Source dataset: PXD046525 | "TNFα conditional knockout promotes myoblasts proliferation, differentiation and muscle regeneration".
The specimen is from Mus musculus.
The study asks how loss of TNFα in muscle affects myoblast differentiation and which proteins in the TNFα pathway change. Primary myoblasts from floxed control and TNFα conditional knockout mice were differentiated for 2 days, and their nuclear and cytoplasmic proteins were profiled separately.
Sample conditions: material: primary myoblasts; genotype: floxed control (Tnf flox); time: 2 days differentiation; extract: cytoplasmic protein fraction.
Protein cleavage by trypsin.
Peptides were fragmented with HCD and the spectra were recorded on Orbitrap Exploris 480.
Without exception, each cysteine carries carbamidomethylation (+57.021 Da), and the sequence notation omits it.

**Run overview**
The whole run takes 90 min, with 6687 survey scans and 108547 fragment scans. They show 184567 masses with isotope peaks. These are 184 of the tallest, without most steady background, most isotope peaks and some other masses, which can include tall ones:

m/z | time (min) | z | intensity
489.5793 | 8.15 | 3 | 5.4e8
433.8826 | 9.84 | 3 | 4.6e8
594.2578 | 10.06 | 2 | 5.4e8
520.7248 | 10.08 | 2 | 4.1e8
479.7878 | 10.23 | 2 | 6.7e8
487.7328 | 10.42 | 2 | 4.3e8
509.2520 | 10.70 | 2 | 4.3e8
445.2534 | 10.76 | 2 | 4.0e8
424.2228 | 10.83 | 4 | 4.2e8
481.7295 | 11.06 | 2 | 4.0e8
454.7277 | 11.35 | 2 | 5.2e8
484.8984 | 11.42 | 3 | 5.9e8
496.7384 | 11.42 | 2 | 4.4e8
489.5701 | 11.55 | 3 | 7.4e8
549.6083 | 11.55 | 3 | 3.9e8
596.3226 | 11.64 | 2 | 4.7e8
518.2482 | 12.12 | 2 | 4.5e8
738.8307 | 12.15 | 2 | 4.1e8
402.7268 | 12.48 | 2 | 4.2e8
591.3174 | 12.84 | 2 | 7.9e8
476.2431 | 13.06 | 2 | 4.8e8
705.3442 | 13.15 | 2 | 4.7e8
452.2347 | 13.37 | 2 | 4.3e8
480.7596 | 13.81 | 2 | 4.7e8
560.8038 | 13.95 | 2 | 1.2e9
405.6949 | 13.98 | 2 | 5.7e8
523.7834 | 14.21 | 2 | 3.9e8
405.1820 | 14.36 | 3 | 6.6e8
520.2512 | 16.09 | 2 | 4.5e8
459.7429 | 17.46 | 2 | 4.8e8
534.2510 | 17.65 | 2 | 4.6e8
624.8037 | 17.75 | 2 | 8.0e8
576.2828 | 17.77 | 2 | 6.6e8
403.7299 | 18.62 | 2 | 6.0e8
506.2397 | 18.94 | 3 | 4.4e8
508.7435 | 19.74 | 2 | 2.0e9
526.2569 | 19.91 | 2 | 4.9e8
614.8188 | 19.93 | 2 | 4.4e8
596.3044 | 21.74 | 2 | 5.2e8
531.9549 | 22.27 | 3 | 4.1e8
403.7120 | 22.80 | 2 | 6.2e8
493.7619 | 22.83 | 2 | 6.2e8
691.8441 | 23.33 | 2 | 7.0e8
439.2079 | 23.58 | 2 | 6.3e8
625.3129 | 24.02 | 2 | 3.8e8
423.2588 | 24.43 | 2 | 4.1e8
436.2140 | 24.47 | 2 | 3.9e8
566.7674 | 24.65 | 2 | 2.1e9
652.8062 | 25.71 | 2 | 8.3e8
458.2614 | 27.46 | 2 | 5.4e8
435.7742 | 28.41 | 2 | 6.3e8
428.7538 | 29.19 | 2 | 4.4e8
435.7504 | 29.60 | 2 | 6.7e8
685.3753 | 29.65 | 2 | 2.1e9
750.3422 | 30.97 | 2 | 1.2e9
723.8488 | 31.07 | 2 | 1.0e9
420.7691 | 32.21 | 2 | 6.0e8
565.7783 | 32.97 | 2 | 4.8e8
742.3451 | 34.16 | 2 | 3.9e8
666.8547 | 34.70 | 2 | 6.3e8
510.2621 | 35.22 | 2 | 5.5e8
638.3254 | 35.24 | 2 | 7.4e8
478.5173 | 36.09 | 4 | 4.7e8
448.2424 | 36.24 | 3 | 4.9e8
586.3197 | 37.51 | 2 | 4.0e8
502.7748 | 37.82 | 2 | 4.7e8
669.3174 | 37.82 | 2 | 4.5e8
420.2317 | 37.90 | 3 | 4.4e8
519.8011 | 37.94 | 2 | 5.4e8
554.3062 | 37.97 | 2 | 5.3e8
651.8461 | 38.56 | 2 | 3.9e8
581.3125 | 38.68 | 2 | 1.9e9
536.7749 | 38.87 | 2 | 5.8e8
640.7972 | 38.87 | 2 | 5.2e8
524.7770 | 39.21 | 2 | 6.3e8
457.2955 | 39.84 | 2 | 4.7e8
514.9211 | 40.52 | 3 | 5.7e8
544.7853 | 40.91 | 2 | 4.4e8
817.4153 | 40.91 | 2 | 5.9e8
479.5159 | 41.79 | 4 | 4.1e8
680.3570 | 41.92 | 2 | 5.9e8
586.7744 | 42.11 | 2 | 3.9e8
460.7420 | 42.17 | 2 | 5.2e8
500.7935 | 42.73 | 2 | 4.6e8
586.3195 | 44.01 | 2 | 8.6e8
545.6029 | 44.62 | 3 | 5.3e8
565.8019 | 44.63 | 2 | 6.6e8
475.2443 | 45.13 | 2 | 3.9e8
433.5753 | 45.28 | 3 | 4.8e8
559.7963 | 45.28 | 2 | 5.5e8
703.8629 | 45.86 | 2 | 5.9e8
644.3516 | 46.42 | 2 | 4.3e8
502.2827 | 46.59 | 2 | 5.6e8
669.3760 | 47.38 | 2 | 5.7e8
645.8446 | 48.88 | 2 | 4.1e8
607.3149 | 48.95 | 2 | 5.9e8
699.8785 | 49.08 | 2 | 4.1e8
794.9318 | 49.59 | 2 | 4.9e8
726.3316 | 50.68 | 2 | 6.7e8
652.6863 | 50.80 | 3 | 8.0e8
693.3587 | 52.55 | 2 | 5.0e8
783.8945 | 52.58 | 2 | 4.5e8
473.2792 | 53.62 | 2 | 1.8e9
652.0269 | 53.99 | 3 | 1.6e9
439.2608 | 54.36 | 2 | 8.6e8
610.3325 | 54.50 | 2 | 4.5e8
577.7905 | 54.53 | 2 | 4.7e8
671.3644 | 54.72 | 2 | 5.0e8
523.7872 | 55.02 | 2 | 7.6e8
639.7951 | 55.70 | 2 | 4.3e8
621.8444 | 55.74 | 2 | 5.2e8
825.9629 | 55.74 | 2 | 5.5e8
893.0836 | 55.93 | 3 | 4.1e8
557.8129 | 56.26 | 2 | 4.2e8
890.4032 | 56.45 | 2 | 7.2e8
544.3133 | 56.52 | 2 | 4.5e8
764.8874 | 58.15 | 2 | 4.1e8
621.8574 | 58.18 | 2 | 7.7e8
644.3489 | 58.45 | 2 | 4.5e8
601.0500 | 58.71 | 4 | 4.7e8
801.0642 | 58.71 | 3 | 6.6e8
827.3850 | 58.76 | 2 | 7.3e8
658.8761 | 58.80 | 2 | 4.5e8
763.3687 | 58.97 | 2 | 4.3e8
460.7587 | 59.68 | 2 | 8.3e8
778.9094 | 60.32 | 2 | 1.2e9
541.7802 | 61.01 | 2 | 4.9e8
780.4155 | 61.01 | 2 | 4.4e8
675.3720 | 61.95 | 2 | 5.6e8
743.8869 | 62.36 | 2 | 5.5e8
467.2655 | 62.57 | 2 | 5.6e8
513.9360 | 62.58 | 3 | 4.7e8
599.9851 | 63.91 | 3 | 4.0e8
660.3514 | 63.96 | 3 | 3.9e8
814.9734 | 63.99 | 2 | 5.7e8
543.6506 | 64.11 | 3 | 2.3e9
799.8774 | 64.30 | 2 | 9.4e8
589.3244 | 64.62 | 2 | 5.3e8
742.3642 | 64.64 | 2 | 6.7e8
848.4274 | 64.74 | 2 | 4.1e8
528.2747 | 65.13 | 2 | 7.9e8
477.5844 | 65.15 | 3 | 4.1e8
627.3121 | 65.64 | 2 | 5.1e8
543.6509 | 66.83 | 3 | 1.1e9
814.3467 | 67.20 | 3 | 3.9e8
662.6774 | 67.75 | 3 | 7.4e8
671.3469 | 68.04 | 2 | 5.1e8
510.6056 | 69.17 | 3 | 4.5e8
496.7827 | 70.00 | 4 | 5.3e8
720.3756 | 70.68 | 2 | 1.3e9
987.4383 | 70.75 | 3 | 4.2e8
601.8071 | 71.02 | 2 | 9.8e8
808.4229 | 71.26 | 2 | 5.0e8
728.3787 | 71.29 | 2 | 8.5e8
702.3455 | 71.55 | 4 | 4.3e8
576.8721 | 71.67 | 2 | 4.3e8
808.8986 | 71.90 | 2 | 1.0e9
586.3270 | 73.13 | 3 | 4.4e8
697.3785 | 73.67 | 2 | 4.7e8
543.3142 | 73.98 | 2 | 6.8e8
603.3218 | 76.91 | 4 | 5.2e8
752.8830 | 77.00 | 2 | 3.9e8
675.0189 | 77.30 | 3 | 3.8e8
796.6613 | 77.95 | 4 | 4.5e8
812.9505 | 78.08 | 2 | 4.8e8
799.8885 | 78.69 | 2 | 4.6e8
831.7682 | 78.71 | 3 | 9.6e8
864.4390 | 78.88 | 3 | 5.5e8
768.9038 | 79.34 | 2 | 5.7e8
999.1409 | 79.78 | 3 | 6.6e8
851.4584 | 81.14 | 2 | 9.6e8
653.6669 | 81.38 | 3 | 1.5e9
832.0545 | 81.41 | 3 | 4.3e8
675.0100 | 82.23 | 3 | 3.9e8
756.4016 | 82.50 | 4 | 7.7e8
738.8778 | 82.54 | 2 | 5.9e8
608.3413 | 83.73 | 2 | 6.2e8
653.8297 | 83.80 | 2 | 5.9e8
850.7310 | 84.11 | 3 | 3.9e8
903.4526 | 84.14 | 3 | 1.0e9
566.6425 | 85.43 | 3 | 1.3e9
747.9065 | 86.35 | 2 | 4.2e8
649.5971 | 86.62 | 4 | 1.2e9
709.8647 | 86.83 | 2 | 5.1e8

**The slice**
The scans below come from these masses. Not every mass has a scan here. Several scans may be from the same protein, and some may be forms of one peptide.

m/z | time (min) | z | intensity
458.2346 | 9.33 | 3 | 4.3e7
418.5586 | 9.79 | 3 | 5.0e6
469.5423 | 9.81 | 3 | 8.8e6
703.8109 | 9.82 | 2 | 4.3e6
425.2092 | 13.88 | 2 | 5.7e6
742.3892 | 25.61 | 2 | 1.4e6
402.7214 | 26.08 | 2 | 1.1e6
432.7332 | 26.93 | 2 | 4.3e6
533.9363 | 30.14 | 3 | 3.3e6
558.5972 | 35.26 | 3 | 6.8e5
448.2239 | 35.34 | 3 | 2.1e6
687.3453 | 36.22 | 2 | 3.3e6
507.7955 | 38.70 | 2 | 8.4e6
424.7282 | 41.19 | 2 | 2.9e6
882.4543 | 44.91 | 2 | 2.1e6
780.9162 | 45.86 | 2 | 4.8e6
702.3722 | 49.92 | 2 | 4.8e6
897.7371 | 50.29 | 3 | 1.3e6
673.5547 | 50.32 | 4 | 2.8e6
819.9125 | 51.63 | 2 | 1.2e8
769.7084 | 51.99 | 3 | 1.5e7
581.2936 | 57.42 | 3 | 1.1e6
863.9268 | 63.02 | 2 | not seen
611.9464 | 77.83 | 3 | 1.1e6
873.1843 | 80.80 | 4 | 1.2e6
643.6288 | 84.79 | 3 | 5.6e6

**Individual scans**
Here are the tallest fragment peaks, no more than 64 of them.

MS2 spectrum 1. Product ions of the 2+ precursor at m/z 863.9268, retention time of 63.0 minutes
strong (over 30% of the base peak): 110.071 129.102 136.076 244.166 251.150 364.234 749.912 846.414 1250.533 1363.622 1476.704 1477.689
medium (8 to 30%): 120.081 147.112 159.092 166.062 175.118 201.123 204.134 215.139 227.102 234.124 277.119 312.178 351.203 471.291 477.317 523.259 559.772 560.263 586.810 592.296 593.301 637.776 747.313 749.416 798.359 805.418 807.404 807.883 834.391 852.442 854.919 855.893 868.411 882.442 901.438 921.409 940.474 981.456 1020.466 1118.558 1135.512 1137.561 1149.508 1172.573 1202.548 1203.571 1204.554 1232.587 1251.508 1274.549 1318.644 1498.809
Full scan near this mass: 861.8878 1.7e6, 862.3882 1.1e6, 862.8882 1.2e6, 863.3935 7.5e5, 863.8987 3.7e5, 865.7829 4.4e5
Peak labels:
175.118 → y1
921.409 → y8
1020.466 → y9
1135.512 → y10
1250.533 → y11
1363.622 → y12
1476.704 → y13
251.150 → b2
364.234 → b3
477.317 → b4
854.919 → precursor-18^2+
110.071 → H immonium
159.092 → W immonium
Proposed peptide: LHLLDDVSTWEAGDR 99%
From: Cell surface hyaluronidase (Cemip2, Q5FWI3)

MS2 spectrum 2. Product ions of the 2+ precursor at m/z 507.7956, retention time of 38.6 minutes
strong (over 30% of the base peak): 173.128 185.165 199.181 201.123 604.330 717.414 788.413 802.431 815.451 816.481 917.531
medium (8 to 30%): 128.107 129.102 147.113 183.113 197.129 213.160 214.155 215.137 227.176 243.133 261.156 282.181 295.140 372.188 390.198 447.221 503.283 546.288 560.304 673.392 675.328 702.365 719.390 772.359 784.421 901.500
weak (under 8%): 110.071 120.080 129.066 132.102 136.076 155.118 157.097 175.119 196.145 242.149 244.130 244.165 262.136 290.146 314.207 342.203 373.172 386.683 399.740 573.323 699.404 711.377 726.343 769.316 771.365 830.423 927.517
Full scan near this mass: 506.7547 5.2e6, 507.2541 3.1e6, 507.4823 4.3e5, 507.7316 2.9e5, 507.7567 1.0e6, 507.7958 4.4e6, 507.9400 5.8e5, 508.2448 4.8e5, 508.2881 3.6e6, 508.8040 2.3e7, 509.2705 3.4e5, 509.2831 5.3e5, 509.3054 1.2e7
Peak labels:
147.113 → y1
261.156 → y2
390.198 → y3
447.221 → y4
560.304 → y5
673.392 → y6
802.431 → y7
901.500 → y8
213.160 → b2
342.203 → b3
129.102 → y1-18
244.130 → y2-17
372.188 → y3-18
373.172 → y3-17
784.421 → y7-18
185.165 → a2
314.207 → a3
Proposed peptide: LVELIGENK 99%
From: Guanylate-binding protein 6 (Gbp6, A0A0G2JDV3)

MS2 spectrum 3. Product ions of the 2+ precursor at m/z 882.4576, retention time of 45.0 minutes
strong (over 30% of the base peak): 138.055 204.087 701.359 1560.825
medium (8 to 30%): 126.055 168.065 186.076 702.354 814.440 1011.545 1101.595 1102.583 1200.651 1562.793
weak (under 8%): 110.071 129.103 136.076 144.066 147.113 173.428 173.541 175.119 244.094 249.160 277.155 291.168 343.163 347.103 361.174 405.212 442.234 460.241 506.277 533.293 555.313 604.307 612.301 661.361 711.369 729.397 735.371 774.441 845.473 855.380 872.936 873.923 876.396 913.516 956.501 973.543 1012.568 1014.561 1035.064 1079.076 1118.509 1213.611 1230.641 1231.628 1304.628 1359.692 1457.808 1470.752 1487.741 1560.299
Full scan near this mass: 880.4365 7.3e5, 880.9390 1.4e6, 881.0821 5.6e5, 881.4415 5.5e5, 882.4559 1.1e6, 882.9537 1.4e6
Peak labels:
175.119 → y1
604.307 → y6
701.359 → y7
814.440 → y8
913.516 → y9
1101.595 → y11
1200.651 → y12
361.174 → b4
460.241 → b5
1014.561 → b11
244.094 → b3-18
343.163 → b4-18
442.234 → b5-18
138.055 → HexNAc fragment oxonium
144.066 → HexNAc fragment oxonium
168.065 → HexNAc-2H2O oxonium
186.076 → HexNAc-H2O oxonium
204.087 → HexNAc oxonium
1560.825 → Y0
Proposed peptide: SSSVVSTVLPGPSSTR and O-linked sugar of composition HexNAc1 (+203.079 Da), position not fixed by the fragments 90%
From: SEC24 homolog B, COPII coat complex component (Sec24b, Q80ZX0)

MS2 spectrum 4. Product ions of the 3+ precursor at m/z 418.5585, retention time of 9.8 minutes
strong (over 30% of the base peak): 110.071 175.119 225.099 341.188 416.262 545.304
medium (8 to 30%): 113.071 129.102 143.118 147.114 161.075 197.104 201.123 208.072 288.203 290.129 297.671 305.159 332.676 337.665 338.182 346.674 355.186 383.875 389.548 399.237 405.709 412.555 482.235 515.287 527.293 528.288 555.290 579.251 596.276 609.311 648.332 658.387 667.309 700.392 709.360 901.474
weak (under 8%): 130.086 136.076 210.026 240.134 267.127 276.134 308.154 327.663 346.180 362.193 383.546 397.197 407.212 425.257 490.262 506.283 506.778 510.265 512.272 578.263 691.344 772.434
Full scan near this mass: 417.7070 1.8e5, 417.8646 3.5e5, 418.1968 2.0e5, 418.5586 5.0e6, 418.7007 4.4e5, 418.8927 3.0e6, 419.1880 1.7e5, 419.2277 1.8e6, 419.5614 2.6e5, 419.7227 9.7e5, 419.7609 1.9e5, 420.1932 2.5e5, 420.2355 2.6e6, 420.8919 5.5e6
Peak labels:
175.119 → y1
288.203 → y2
416.262 → y3
545.304 → y4
658.387 → y5
772.434 → y6
901.474 → y7
515.287 → y8^2+
389.548 → y9^3+
225.099 → b2
482.235 → b4
596.276 → b5
709.360 → b6
355.186 → b6^2+
399.237 → y3-17
527.293 → y4-18
506.283 → y8-18^2+
506.778 → y8-17^2+
578.263 → b5-18
579.251 → b5-17
290.129 → b5-17^2+
346.180 → b6-18^2+
346.674 → b6-17^2+
197.104 → a2
412.555 → precursor-18^3+
110.071 → H immonium
Proposed peptide: SHKENLEQLR 50% or SHKENIEQLR 50%
These differ only by I and L, which have the same mass.
From: Guanylate-binding protein 6 (Gbp6, A0A0G2JDV3)

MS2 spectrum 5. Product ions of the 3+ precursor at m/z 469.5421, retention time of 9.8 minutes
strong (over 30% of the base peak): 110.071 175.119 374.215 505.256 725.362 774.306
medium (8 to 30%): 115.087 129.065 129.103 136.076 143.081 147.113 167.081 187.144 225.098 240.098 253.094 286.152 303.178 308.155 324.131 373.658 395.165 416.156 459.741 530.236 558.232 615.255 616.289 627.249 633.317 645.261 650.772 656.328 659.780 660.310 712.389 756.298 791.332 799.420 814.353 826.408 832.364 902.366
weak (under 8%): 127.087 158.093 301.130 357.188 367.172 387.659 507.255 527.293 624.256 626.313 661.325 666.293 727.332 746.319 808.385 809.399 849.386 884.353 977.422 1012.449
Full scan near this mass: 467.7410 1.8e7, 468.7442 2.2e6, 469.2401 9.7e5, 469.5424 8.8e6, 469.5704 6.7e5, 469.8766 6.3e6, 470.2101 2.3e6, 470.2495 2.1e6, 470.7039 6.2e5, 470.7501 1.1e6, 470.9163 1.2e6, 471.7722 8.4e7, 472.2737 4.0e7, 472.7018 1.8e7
Peak labels:
175.119 → y1
303.178 → y2
374.215 → y3
505.256 → y4
633.317 → y5
849.386 → y7
1012.449 → y8
143.081 → b2
395.165 → b4
558.232 → b5
645.261 → b6
774.306 → b7
387.659 → b7^2+
902.366 → b8
158.093 → y1-17
286.152 → y2-17
357.188 → y3-17
616.289 → y5-17
832.364 → y7-17
624.256 → y10-17^2+
659.780 → y11-17^2+
240.098 → b3-18
627.249 → b6-18
756.298 → b7-18
884.353 → b8-18
115.087 → a2
367.172 → a4
530.236 → a5
225.098 → int(DH-28)
253.094 → int(DH)
301.130 → int(HY)
324.131 → int(ADH)
416.156 → int(DHY)
110.071 → H immonium
136.076 → Y immonium
Proposed peptide: AADHYSEQMAQR 99%
From: Guanylate-binding protein 6 (Gbp6, A0A0G2JDV3) (or a close relative)

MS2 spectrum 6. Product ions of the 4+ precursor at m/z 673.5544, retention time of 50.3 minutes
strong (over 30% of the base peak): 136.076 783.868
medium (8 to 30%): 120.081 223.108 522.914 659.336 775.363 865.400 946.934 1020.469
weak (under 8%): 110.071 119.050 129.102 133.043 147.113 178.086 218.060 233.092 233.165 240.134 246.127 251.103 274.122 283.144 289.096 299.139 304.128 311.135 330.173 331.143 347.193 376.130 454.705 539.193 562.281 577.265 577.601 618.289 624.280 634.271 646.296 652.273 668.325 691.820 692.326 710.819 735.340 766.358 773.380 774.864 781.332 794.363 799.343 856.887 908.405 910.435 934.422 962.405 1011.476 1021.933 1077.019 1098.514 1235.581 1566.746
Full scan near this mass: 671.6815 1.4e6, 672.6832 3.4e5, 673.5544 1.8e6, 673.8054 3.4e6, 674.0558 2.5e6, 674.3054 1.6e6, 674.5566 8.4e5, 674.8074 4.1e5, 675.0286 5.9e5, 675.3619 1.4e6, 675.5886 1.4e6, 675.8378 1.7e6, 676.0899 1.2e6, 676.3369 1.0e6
Peak labels:
147.113 → y1
347.193 → y3
562.281 → y5
659.336 → y6
330.173 → y6^2+
773.380 → y7
910.435 → y8
1011.476 → y9
1098.514 → y10
1235.581 → y11
618.289 → y11^2+
691.820 → y12^2+
735.340 → y13^2+
1566.746 → y14
783.868 → y14^2+
522.914 → y14^3+
865.400 → y15^2+
577.265 → y15^3+
946.934 → y16^2+
1020.469 → y17^2+
1077.019 → y18^2+
251.103 → b2
539.193 → b5
652.273 → b6
799.343 → b7
962.405 → b8
129.102 → y1-18
774.864 → y14-18^2+
775.363 → y14-17^2+
856.887 → y15-17^2+
233.092 → b2-18
304.128 → b3-18
634.271 → b6-18
781.332 → b7-18
223.108 → a2
624.280 → a6
218.060 → int(GC)
246.127 → int(CI-28)
274.122 → int(CI)
289.096 → int(AGC)
331.143 → int(GCI)
376.130 → int(SAGC)
110.071 → H immonium
120.081 → F immonium
133.043 → C(cam) immonium
136.076 → Y immonium
577.601 → y15^3+ isotope
692.326 → y12^2+ isotope
Proposed peptide: YSAGCIFYYPSFHSTHNPSQAEK 99%
From: SEC24 homolog B, COPII coat complex component (Sec24b, Q80ZX0)

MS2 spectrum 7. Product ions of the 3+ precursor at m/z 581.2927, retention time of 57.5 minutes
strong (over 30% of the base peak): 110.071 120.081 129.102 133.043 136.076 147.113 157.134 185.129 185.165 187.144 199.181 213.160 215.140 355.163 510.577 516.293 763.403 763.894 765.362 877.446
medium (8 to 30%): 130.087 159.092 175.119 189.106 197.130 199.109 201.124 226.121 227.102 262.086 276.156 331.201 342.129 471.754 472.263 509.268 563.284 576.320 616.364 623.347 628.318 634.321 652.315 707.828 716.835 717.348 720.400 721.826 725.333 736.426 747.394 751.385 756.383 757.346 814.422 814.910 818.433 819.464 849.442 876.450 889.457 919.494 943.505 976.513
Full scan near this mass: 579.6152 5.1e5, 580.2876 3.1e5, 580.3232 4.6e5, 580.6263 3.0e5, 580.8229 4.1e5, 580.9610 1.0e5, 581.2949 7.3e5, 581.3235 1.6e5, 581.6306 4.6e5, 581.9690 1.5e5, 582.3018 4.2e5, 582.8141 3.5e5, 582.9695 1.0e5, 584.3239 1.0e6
Peak labels:
147.113 → y1
276.156 → y2
623.347 → y5
736.426 → y6
652.315 → y11^2+
716.835 → y12^2+
765.362 → y13^2+
510.577 → y13^3+
213.160 → b2
129.102 → y1-18
130.087 → y1-17
707.828 → y12-18^2+
185.165 → a2
342.129 → int(PED)
110.071 → H immonium
120.081 → F immonium
Proposed peptide: LVPEDADEHLFSLEK 99%
From: Putative glutathione-specific gamma-glutamylcyclotransferase 2 (Chac2, Q9CQG1)

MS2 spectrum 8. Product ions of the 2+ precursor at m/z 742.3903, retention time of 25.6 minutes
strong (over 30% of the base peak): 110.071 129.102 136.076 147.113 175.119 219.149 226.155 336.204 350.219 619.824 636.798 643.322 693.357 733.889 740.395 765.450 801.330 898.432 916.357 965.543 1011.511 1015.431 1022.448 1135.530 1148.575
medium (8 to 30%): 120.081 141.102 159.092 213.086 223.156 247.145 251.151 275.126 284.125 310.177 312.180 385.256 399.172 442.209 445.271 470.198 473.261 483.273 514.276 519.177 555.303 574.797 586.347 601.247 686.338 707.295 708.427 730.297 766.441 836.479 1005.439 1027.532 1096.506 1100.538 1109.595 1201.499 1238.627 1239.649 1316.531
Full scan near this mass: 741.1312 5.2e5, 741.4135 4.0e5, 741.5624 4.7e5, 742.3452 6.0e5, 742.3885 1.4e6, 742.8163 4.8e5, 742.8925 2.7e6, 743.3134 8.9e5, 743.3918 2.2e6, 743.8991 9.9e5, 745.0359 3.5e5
Peak labels:
147.113 → y1
310.177 → y2
898.432 → y8
1011.511 → y9
1148.575 → y10
574.797 → y10^2+
643.322 → y11^2+
336.204 → b3
473.261 → b4
586.347 → b5
1027.532 → b10
514.276 → b10^2+
129.102 → y1-18
445.271 → a4
110.071 → H immonium
120.081 → F immonium
136.076 → Y immonium
Proposed peptide: VVHHLGPATDFYK 99%
From: SEC24 homolog B, COPII coat complex component (Sec24b, Q80ZX0)
Another precursor seems to contribute: APDWVDAEECHR/2 at m/z 742.81, with y1 175.119, b3 284.125, y2 312.180, y5 730.297, y6 801.330, y7 916.357, y8 1015.431, y10 1316.531

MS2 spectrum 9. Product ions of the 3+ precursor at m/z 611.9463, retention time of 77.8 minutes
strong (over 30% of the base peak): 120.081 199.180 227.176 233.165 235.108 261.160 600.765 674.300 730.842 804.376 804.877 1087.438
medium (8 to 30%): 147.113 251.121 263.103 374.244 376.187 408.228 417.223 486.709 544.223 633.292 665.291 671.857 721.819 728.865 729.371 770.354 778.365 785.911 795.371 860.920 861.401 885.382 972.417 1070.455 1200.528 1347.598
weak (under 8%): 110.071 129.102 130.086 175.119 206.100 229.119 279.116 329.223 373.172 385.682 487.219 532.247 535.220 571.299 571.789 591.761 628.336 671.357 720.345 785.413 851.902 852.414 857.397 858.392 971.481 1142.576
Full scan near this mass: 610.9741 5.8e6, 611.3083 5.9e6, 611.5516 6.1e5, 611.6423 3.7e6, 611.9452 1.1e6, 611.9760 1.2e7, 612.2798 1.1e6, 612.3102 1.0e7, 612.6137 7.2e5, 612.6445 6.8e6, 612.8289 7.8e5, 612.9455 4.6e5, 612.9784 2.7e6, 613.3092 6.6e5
Peak labels:
147.113 → y1
1070.455 → y8
721.819 → y12^2+
778.365 → y13^2+
851.902 → y14^2+
279.116 → b2
665.291 → b6
129.102 → y1-18
130.086 → y1-17
251.121 → a2
110.071 → H immonium
120.081 → F immonium
Proposed peptide: MFLSADVSHMEEYFK 90%
From: Cell surface hyaluronidase (Cemip2, Q5FWI3)
Another precursor seems to contribute: ILFIFIDSDHTDNQR/3 at m/z 611.98, with y1 175.119, b2 227.176, b3 374.244, y3 417.223, y4 532.247, y5 633.292, y6 770.354, y7 885.382, y8 972.417, y9 1087.438, y10 1200.528, y11 1347.598

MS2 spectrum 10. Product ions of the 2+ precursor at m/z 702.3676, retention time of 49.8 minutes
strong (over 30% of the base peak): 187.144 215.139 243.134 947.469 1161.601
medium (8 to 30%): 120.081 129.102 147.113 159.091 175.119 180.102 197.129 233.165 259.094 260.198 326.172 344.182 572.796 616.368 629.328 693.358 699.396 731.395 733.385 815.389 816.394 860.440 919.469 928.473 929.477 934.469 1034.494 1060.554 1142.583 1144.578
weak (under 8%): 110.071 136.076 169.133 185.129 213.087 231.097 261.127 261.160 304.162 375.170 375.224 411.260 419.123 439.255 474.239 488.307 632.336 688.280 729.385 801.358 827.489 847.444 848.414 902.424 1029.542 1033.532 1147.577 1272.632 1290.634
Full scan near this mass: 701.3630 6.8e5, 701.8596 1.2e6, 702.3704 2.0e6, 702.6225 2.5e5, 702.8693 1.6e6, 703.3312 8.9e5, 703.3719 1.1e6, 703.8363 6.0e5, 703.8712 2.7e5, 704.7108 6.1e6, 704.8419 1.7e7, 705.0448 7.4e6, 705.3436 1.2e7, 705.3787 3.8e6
Peak labels:
147.113 → y1
260.198 → y2
375.224 → y3
488.307 → y4
616.368 → y5
731.395 → y6
860.440 → y7
947.469 → y8
474.239 → y8^2+
1060.554 → y9
1161.601 → y10
1290.634 → y11
243.134 → b2
344.182 → b3
129.102 → y1-18
1144.578 → y10-17
572.796 → y10-17^2+
1272.632 → y11-18
326.172 → b3-18
439.255 → b4-18
215.139 → a2
693.358 → precursor-18^2+
213.087 → int(ET-18)
231.097 → int(ET)
Proposed peptide: LETISEDQLDLK 99%
From: a variant or close relative of Guanylate-binding protein 6 (Gbp6, A0A0G2JDV3)
Another precursor seems to contribute: EEIDWTTNELR/2 at m/z 703.33, with y1 175.119, b2 259.094, y5 632.336, y6 733.385, y7 919.469, y8 1034.494, y9 1147.577

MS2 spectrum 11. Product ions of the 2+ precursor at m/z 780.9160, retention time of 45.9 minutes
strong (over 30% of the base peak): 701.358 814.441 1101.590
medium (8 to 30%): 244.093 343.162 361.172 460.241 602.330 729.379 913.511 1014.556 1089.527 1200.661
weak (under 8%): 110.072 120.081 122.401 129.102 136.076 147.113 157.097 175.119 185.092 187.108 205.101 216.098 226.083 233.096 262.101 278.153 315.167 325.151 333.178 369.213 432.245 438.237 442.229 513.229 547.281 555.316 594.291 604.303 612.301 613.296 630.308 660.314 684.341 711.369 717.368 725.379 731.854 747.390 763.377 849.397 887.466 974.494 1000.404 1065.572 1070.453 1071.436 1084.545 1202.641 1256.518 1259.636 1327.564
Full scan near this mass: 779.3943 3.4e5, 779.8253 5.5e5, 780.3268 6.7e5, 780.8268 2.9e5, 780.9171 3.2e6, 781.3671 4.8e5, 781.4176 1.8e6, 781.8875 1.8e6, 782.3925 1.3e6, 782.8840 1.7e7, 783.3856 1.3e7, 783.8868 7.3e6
Peak labels:
175.119 → y1
604.303 → y6
701.358 → y7
814.441 → y8
913.511 → y9
1101.590 → y11
1200.661 → y12
262.101 → b3
361.172 → b4
460.241 → b5
747.390 → b8
1014.556 → b11
244.093 → b3-18
343.162 → b4-18
442.229 → b5-18
630.308 → b7-18
729.379 → b8-18
333.178 → a4
432.245 → a5
157.097 → int(PS-28)
185.092 → int(PS)
187.108 → int(SV)
Proposed peptide: SSSVVSTVLPGPSSTR 99%
From: SEC24 homolog B, COPII coat complex component (Sec24b, Q80ZX0)
Another precursor seems to contribute: TTTGLDSAVDPVQMK/2 at m/z 781.89, with y1 147.113, y2 278.153, y5 602.330, y8 887.466, y9 974.494, y10 1089.527, y12 1259.636

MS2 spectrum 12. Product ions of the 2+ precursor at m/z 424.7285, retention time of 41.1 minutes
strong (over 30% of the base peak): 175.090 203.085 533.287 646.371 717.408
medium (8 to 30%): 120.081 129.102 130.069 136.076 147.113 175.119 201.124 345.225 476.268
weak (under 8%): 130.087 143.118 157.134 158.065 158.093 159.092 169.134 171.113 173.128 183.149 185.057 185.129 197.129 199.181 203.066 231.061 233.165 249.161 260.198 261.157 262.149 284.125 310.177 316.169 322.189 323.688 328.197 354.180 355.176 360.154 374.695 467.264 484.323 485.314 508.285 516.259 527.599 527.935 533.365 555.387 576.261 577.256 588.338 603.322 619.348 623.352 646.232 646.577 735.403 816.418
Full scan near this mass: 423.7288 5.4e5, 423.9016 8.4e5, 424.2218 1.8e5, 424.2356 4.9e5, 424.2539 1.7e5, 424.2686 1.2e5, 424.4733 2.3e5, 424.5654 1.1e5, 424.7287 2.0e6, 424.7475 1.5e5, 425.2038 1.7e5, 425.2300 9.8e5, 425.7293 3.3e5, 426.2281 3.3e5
Peak labels:
175.119 → y1
345.225 → y3
476.268 → y4
533.287 → y5
646.371 → y6
323.688 → y6^2+
717.408 → y7
203.085 → b2
316.169 → b3
158.093 → y1-17
328.197 → y3-17
516.259 → y5-17
355.176 → b4-18
175.090 → a2
143.118 → int(IG-28)
157.134 → int(AI-28)
171.113 → int(IG)
185.129 → int(AI)
Proposed peptide: MAIGMGIR 99%
From: Reactive oxygen species modulator 1 (Romo1, P60603)

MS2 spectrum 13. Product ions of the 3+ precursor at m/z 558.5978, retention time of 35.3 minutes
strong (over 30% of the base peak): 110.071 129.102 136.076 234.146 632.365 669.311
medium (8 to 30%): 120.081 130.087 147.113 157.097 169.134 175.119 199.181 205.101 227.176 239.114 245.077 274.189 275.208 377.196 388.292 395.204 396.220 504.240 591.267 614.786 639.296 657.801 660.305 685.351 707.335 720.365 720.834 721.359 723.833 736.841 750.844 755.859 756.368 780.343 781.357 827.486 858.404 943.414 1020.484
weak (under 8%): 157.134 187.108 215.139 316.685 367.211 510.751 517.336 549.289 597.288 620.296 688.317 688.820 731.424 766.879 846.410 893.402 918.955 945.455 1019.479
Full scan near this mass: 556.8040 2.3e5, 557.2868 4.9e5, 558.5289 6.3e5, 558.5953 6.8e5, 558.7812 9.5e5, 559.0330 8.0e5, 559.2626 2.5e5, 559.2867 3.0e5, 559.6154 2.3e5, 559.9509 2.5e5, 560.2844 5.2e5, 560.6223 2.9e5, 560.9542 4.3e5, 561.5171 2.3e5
Peak labels:
147.113 → y1
234.146 → y2
620.296 → y6
893.402 → y8
657.801 → y11^2+
707.335 → y12^2+
755.859 → y13^2+
504.240 → y13^3+
720.834 → b12^2+
129.102 → y1-18
130.087 → y1-17
110.071 → H immonium
120.081 → F immonium
136.076 → Y immonium
756.368 → y13^2+ isotope
Proposed peptide: YPVHFHLCGDVDSK 99%
From: Cell surface hyaluronidase (Cemip2, Q5FWI3)

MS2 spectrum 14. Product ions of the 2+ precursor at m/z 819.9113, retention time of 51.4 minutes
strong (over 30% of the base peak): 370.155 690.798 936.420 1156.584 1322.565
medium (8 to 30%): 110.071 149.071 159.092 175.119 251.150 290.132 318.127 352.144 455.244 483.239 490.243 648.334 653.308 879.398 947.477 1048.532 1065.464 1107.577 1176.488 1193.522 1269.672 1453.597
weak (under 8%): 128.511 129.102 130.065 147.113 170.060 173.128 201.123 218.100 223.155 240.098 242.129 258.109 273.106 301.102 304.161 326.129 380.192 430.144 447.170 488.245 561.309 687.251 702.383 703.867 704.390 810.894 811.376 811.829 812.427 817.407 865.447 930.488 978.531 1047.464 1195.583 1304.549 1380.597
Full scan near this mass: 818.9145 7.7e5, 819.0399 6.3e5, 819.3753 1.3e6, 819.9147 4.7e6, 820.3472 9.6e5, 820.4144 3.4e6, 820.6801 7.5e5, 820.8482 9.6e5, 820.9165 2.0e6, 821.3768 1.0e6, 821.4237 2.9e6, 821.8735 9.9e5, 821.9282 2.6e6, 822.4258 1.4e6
Peak labels:
175.119 → y1
304.161 → y2
488.245 → y4
702.383 → y6
817.407 → y7
930.488 → y8
1156.584 → y10
1269.672 → y11
703.867 → y12^2+
370.155 → b3
483.239 → b4
352.144 → b3-18
455.244 → a4
110.071 → H immonium
Proposed peptide: MTHLPELDTLPSER 99%
From: SEC24 homolog B, COPII coat complex component (Sec24b, Q80ZX0)
Another precursor seems to contribute: WMEQEGPEYWER/2 at m/z 820.34, with b2 318.127, b3 447.170, y3 490.243, y4 653.308, y6 879.398, y7 936.420, y8 1065.464, y9 1193.522, y10 1322.565, y11 1453.597

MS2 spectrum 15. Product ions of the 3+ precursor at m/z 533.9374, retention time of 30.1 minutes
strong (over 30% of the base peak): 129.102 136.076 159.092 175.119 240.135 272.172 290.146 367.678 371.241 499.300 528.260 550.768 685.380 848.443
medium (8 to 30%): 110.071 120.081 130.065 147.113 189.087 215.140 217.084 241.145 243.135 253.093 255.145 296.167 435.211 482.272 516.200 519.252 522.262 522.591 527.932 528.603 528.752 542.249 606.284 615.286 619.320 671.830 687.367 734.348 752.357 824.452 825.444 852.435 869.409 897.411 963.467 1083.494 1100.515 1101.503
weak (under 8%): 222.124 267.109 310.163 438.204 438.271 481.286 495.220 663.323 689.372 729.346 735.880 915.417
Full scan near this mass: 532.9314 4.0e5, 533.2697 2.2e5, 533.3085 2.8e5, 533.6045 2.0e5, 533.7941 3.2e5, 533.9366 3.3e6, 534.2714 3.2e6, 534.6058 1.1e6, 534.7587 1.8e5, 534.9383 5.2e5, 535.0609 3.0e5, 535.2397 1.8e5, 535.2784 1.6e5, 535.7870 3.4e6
Peak labels:
175.119 → y1
272.172 → y2
371.241 → y3
499.300 → y4
685.380 → y5
848.443 → y6
963.467 → y7
550.768 → y8^2+
671.830 → y10^2+
735.880 → y11^2+
752.357 → b6
915.417 → b7
1101.503 → b8
615.286 → b9^2+
255.145 → y2-17
481.286 → y4-18
482.272 → y4-17
663.323 → y10-17^2+
240.135 → b2-18
619.320 → b5-18
310.163 → b5-18^2+
734.348 → b6-18
367.678 → b6-18^2+
897.411 → b7-18
1083.494 → b8-18
542.249 → b8-18^2+
606.284 → b9-18^2+
527.932 → precursor-18^3+
528.260 → precursor-17^3+
215.140 → int(IE-28)
243.135 → int(IE)
253.093 → int(HD)
267.109 → int(EH)
495.220 → int(IEHD)
110.071 → H immonium
136.076 → Y immonium
159.092 → W immonium
Proposed peptide: EKIEHDYWQVPR 99%
From: Guanylate-binding protein 6 (Gbp6, A0A0G2JDV3) (or a close relative)

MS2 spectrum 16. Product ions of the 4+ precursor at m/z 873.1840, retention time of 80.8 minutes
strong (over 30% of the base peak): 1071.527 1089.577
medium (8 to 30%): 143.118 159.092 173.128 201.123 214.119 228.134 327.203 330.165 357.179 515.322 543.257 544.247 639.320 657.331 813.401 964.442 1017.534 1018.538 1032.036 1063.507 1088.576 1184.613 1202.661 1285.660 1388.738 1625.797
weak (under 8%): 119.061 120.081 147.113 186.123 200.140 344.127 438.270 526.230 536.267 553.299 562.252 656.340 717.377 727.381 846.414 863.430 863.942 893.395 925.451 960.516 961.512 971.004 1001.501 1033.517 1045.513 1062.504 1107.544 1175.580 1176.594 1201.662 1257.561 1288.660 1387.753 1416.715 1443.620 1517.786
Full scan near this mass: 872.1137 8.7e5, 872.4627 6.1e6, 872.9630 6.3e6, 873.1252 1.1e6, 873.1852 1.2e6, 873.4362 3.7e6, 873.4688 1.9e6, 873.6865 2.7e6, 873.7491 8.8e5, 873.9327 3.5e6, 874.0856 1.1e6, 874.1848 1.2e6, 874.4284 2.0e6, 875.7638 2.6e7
Peak labels:
147.113 → y1
717.377 → y7
846.414 → y8
1062.504 → y10
1175.580 → y11
1288.660 → y12
1387.753 → y13
1001.501 → y26^3+
1088.576 → y20-18^2+
143.118 → a2
159.092 → W immonium
Proposed peptide: GIWMWCMPHPTKPEHTLVLLDTEGLGDVEK 90%
From: Guanylate-binding protein 6 (Gbp6, A0A0G2JDV3)
Another precursor seems to contribute: NLEWIAGGTWTPSALK/2 at m/z 872.46, with b2 228.134, b3 357.179, y5 515.322, b4 543.257, b5 656.340, b6 727.381, y9 960.516, y10 1017.534, y12 1201.662

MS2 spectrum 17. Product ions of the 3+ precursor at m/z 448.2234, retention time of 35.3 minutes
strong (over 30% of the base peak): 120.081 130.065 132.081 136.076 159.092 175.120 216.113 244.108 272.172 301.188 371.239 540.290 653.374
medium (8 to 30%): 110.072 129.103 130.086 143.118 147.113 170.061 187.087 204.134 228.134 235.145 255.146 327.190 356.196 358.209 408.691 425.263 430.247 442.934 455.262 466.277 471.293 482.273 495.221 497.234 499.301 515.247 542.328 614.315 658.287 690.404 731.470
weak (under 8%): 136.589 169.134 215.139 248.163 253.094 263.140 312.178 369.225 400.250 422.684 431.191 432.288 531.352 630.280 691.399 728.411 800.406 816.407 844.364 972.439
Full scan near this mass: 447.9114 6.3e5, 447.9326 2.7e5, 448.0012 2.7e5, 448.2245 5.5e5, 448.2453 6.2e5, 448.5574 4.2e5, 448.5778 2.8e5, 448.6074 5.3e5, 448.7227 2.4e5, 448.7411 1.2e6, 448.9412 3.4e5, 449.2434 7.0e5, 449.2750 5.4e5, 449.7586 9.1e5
Relative to scan 15, this peptide measures about 257.14 Da lighter. Shared peaks include scan 15's y1, y2, y3 and y4. Shifted by that mass: scan 15's b6 to 495.221 (b4 here), b7 to 658.287 (b5 here), b8 to 844.364 (b6 here).
Peak labels:
175.120 → y1
272.172 → y2
136.589 → y2^2+
371.239 → y3
499.301 → y4
495.221 → b4
658.287 → b5
844.364 → b6
422.684 → b6^2+
972.439 → b7
255.146 → y2-17
482.273 → y4-17
215.139 → a2
110.072 → H immonium
136.076 → Y immonium
159.092 → W immonium
Proposed peptide: IEHDYWQVPR 99%
From: Guanylate-binding protein 6 (Gbp6, A0A0G2JDV3) (or a close relative)

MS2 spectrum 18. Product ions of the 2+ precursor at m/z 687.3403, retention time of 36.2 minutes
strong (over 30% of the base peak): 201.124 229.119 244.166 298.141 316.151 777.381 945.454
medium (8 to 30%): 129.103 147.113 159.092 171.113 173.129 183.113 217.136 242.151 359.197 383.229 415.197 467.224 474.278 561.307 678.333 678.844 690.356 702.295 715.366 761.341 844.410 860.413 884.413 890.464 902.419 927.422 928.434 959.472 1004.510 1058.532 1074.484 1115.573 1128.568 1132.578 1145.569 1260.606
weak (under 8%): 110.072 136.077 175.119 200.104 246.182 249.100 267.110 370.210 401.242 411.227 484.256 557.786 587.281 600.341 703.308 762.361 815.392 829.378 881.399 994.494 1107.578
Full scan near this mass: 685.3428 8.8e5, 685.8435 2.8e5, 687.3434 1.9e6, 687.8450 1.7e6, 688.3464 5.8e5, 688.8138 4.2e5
Peak labels:
147.113 → y1
244.166 → y2
359.197 → y3
600.341 → y5
715.366 → y6
844.410 → y7
945.454 → y8
1058.532 → y9
1145.569 → y10
1260.606 → y11
229.119 → b2
316.151 → b3
902.419 → b8
129.103 → y1-18
928.434 → y8-17
298.141 → b3-18
411.227 → b4-18
884.413 → b8-18
201.124 → a2
678.333 → precursor-18^2+
242.151 → int(QL)
Proposed peptide: LDSITEDQLDPK 90%
From: Guanylate-binding protein 6 (Gbp6, A0A0G2JDV3)

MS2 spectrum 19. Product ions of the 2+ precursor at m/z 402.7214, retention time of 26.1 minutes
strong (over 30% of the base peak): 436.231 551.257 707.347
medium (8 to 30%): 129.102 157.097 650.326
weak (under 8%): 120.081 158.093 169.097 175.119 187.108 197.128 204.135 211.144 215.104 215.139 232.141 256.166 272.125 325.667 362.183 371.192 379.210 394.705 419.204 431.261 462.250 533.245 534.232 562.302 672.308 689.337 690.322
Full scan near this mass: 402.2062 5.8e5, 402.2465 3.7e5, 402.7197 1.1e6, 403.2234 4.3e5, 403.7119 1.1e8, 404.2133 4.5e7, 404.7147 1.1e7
Peak labels:
204.135 → y2
431.261 → y5
562.302 → y6
129.102 → y1-18
187.108 → y2-17
215.139 → a2
Proposed peptide: ELMGGIGK 90%
From: Reactive oxygen species modulator 1 (Romo1, P60603)

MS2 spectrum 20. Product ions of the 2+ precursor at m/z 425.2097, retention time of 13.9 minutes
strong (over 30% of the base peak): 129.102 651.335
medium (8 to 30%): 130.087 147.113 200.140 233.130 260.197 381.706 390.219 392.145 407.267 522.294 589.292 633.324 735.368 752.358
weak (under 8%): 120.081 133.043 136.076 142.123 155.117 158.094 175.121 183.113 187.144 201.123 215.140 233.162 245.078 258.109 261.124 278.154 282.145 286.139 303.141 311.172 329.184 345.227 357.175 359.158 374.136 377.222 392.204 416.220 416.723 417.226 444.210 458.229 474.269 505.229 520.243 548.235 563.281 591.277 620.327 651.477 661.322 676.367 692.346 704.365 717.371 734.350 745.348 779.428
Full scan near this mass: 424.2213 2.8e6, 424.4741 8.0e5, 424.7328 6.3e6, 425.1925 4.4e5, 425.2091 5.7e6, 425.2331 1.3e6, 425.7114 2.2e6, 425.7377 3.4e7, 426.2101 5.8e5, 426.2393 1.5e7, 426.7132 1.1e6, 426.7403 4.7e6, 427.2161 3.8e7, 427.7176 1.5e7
Peak labels:
175.121 → y1
345.227 → y3
474.269 → y4
589.292 → y5
752.358 → y6
261.124 → b2
158.094 → y1-17
734.350 → y6-18
233.130 → a2
136.076 → Y immonium
Proposed peptide: PYDEGLR 80% or another sequence or form 20%
Another precursor seems to contribute: AKEDFLK/2 at m/z 425.74, with y1 147.113, b2 200.140, y2 260.197, b3 329.184, y3 407.267, b4 444.210, y4 522.294, b5 591.277, y5 651.335, b6 704.365, y6 779.428

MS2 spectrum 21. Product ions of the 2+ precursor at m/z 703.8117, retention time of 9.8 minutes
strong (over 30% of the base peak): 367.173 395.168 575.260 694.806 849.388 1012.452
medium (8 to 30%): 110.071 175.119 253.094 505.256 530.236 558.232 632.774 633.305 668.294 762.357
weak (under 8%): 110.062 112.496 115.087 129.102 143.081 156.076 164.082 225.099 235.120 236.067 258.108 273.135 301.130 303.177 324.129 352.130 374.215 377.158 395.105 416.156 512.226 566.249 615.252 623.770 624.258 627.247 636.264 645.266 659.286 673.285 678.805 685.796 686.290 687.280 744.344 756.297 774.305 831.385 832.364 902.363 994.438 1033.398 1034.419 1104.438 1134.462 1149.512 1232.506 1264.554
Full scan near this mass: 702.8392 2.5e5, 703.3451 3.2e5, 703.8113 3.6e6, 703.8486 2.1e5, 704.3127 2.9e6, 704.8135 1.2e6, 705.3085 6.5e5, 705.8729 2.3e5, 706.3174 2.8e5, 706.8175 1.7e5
Same neutral mass as scan 5, at another charge and at about the same time. The peaks in common include that scan's b7, b8, y1, y2, y3, y4, y7 and y8.
Peak labels:
175.119 → y1
303.177 → y2
374.215 → y3
505.256 → y4
762.357 → y6
849.388 → y7
1012.452 → y8
1149.512 → y9
575.260 → y9^2+
1264.554 → y10
632.774 → y10^2+
668.294 → y11^2+
143.081 → b2
258.108 → b3
395.168 → b4
558.232 → b5
645.266 → b6
774.305 → b7
902.363 → b8
1033.398 → b9
1104.438 → b10
1232.506 → b11
744.344 → y6-18
831.385 → y7-18
832.364 → y7-17
994.438 → y8-18
566.249 → y9-18^2+
623.770 → y10-18^2+
624.258 → y10-17^2+
659.286 → y11-18^2+
377.158 → b4-18
627.247 → b6-18
756.297 → b7-18
115.087 → a2
367.173 → a4
530.236 → a5
694.806 → precursor-18^2+
225.099 → int(DH-28)
253.094 → int(DH)
273.135 → int(HY-28)
301.130 → int(HY)
324.129 → int(ADH)
416.156 → int(DHY)
110.071 → H immonium
Proposed peptide: AADHYSEQMAQR 99%
From: Guanylate-binding protein 6 (Gbp6, A0A0G2JDV3) (or a close relative)

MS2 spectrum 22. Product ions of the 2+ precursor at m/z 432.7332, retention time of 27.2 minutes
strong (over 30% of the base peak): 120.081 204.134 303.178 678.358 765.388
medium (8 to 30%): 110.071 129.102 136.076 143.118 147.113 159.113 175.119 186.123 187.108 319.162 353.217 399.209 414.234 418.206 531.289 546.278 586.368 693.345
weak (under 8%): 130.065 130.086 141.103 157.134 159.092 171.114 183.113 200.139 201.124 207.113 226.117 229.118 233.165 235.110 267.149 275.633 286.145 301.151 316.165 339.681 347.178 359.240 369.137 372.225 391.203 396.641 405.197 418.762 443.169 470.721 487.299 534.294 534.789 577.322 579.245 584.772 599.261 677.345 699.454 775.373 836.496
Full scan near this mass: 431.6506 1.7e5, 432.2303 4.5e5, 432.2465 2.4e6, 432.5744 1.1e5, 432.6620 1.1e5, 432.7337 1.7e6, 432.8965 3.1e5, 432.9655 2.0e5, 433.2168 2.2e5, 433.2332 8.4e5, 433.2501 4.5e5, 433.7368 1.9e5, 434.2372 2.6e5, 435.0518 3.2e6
Peak labels:
175.119 → y1
303.178 → y2
418.206 → y3
531.289 → y4
678.358 → y5
339.681 → y5^2+
765.388 → y6
187.108 → b2
316.165 → b3-18
159.113 → a2
120.081 → F immonium
Proposed peptide: VSFIDQR 99%
From: SEC24 homolog B, COPII coat complex component (Sec24b, Q80ZX0)

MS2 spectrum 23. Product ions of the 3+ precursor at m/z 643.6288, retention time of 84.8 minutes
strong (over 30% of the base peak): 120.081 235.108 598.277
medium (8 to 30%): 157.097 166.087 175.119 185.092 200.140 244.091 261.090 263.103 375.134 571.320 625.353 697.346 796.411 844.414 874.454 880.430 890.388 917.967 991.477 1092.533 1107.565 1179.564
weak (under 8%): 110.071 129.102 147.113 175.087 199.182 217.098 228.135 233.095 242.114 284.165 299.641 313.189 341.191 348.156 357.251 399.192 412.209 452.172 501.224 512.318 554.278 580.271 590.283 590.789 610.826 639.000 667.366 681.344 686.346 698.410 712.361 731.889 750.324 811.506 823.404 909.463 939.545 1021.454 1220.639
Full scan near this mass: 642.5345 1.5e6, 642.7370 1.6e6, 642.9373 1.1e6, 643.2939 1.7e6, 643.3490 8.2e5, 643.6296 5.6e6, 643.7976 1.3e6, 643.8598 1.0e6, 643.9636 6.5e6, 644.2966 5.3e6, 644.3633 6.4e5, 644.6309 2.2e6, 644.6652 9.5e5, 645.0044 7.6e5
Peak labels:
147.113 → y1
341.191 → y3
501.224 → y4
598.277 → y5
299.641 → y5^2+
697.346 → y6
844.414 → y7
991.477 → y8
1092.533 → y9
1179.564 → y10
590.283 → y10^2+
263.103 → b2
129.102 → y1-18
235.108 → a2
200.140 → int(NI-28)
228.135 → int(NI)
233.095 → int(ME-28)
244.091 → int(EN)
261.090 → int(ME)
375.134 → int(MEN)
452.172 → int(PCGH)
110.071 → H immonium
120.081 → F immonium
590.789 → y10^2+ isotope
Proposed peptide: DFMENISTFFVPCGHK 99%
From: Guanylate-binding protein 6 (Gbp6, A0A0G2JDV3)

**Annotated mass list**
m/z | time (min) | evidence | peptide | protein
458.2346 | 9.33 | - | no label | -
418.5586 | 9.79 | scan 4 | SHKENLEQLR (I or L uncertain) | Gbp6
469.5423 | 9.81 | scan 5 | AADHYSEQMAQR | Gbp6 (or a close relative)
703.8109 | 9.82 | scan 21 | AADHYSEQMAQR | Gbp6 (or a close relative)
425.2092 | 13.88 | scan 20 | PYDEGLR (uncertain) | -
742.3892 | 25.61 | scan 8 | VVHHLGPATDFYK | Sec24b
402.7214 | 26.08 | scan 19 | ELMGGIGK | Romo1
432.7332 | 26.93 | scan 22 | VSFIDQR | Sec24b
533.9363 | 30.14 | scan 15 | EKIEHDYWQVPR | Gbp6 (or a close relative)
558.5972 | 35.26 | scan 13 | YPVHFHLCGDVDSK | Cemip2
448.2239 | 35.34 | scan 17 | IEHDYWQVPR | Gbp6 (or a close relative)
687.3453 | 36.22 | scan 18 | LDSITEDQLDPK | Gbp6
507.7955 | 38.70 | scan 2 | LVELIGENK | Gbp6
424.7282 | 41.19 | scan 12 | MAIGMGIR | Romo1
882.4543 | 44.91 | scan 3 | SSSVVSTVLPGPSSTR and O-linked sugar of composition HexNAc1 (+203.079 Da), position not fixed by the fragments | Sec24b
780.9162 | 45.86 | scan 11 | SSSVVSTVLPGPSSTR | Sec24b
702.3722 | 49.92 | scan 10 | LETISEDQLDLK | a variant or close relative of Gbp6
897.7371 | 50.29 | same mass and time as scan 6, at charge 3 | YSAGCIFYYPSFHSTHNPSQAEK | Sec24b
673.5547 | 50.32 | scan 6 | YSAGCIFYYPSFHSTHNPSQAEK | Sec24b
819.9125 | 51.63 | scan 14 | MTHLPELDTLPSER | Sec24b
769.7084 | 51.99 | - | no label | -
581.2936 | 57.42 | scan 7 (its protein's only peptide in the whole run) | LVPEDADEHLFSLEK | Chac2 (rests on one peptide)
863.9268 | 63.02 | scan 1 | LHLLDDVSTWEAGDR | Cemip2
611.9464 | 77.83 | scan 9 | MFLSADVSHMEEYFK | Cemip2
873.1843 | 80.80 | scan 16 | GIWMWCMPHPTKPEHTLVLLDTEGLGDVEK | Gbp6
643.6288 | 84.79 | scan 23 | DFMENISTFFVPCGHK | Gbp6

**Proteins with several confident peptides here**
- Scans 1, 9 and 13: 3 peptides of Cell surface hyaluronidase (Cemip2, Q5FWI3). These scans cover residues 418-432, 547-560 and 1264-1278 of its 1383 residues.
- Scans 2, 4, 5, 10, 15, 16, 17, 18, 21 and 23: 9 peptides of Guanylate-binding protein 6 (Gbp6, A0A0G2JDV3) or of its close relatives.
- Scans 3, 6, 8, 11, 14 and 22: 5 peptides of SEC24 homolog B, COPII coat complex component (Sec24b, Q80ZX0). These scans cover residues 299-314, 599-605, 820-832, 866-888 and 1179-1192 of its 1251 residues.
- Scans 12 and 19: 2 peptides of Reactive oxygen species modulator 1 (Romo1, P60603). These scans cover residues 51-58 and 71-78 of its 79 residues.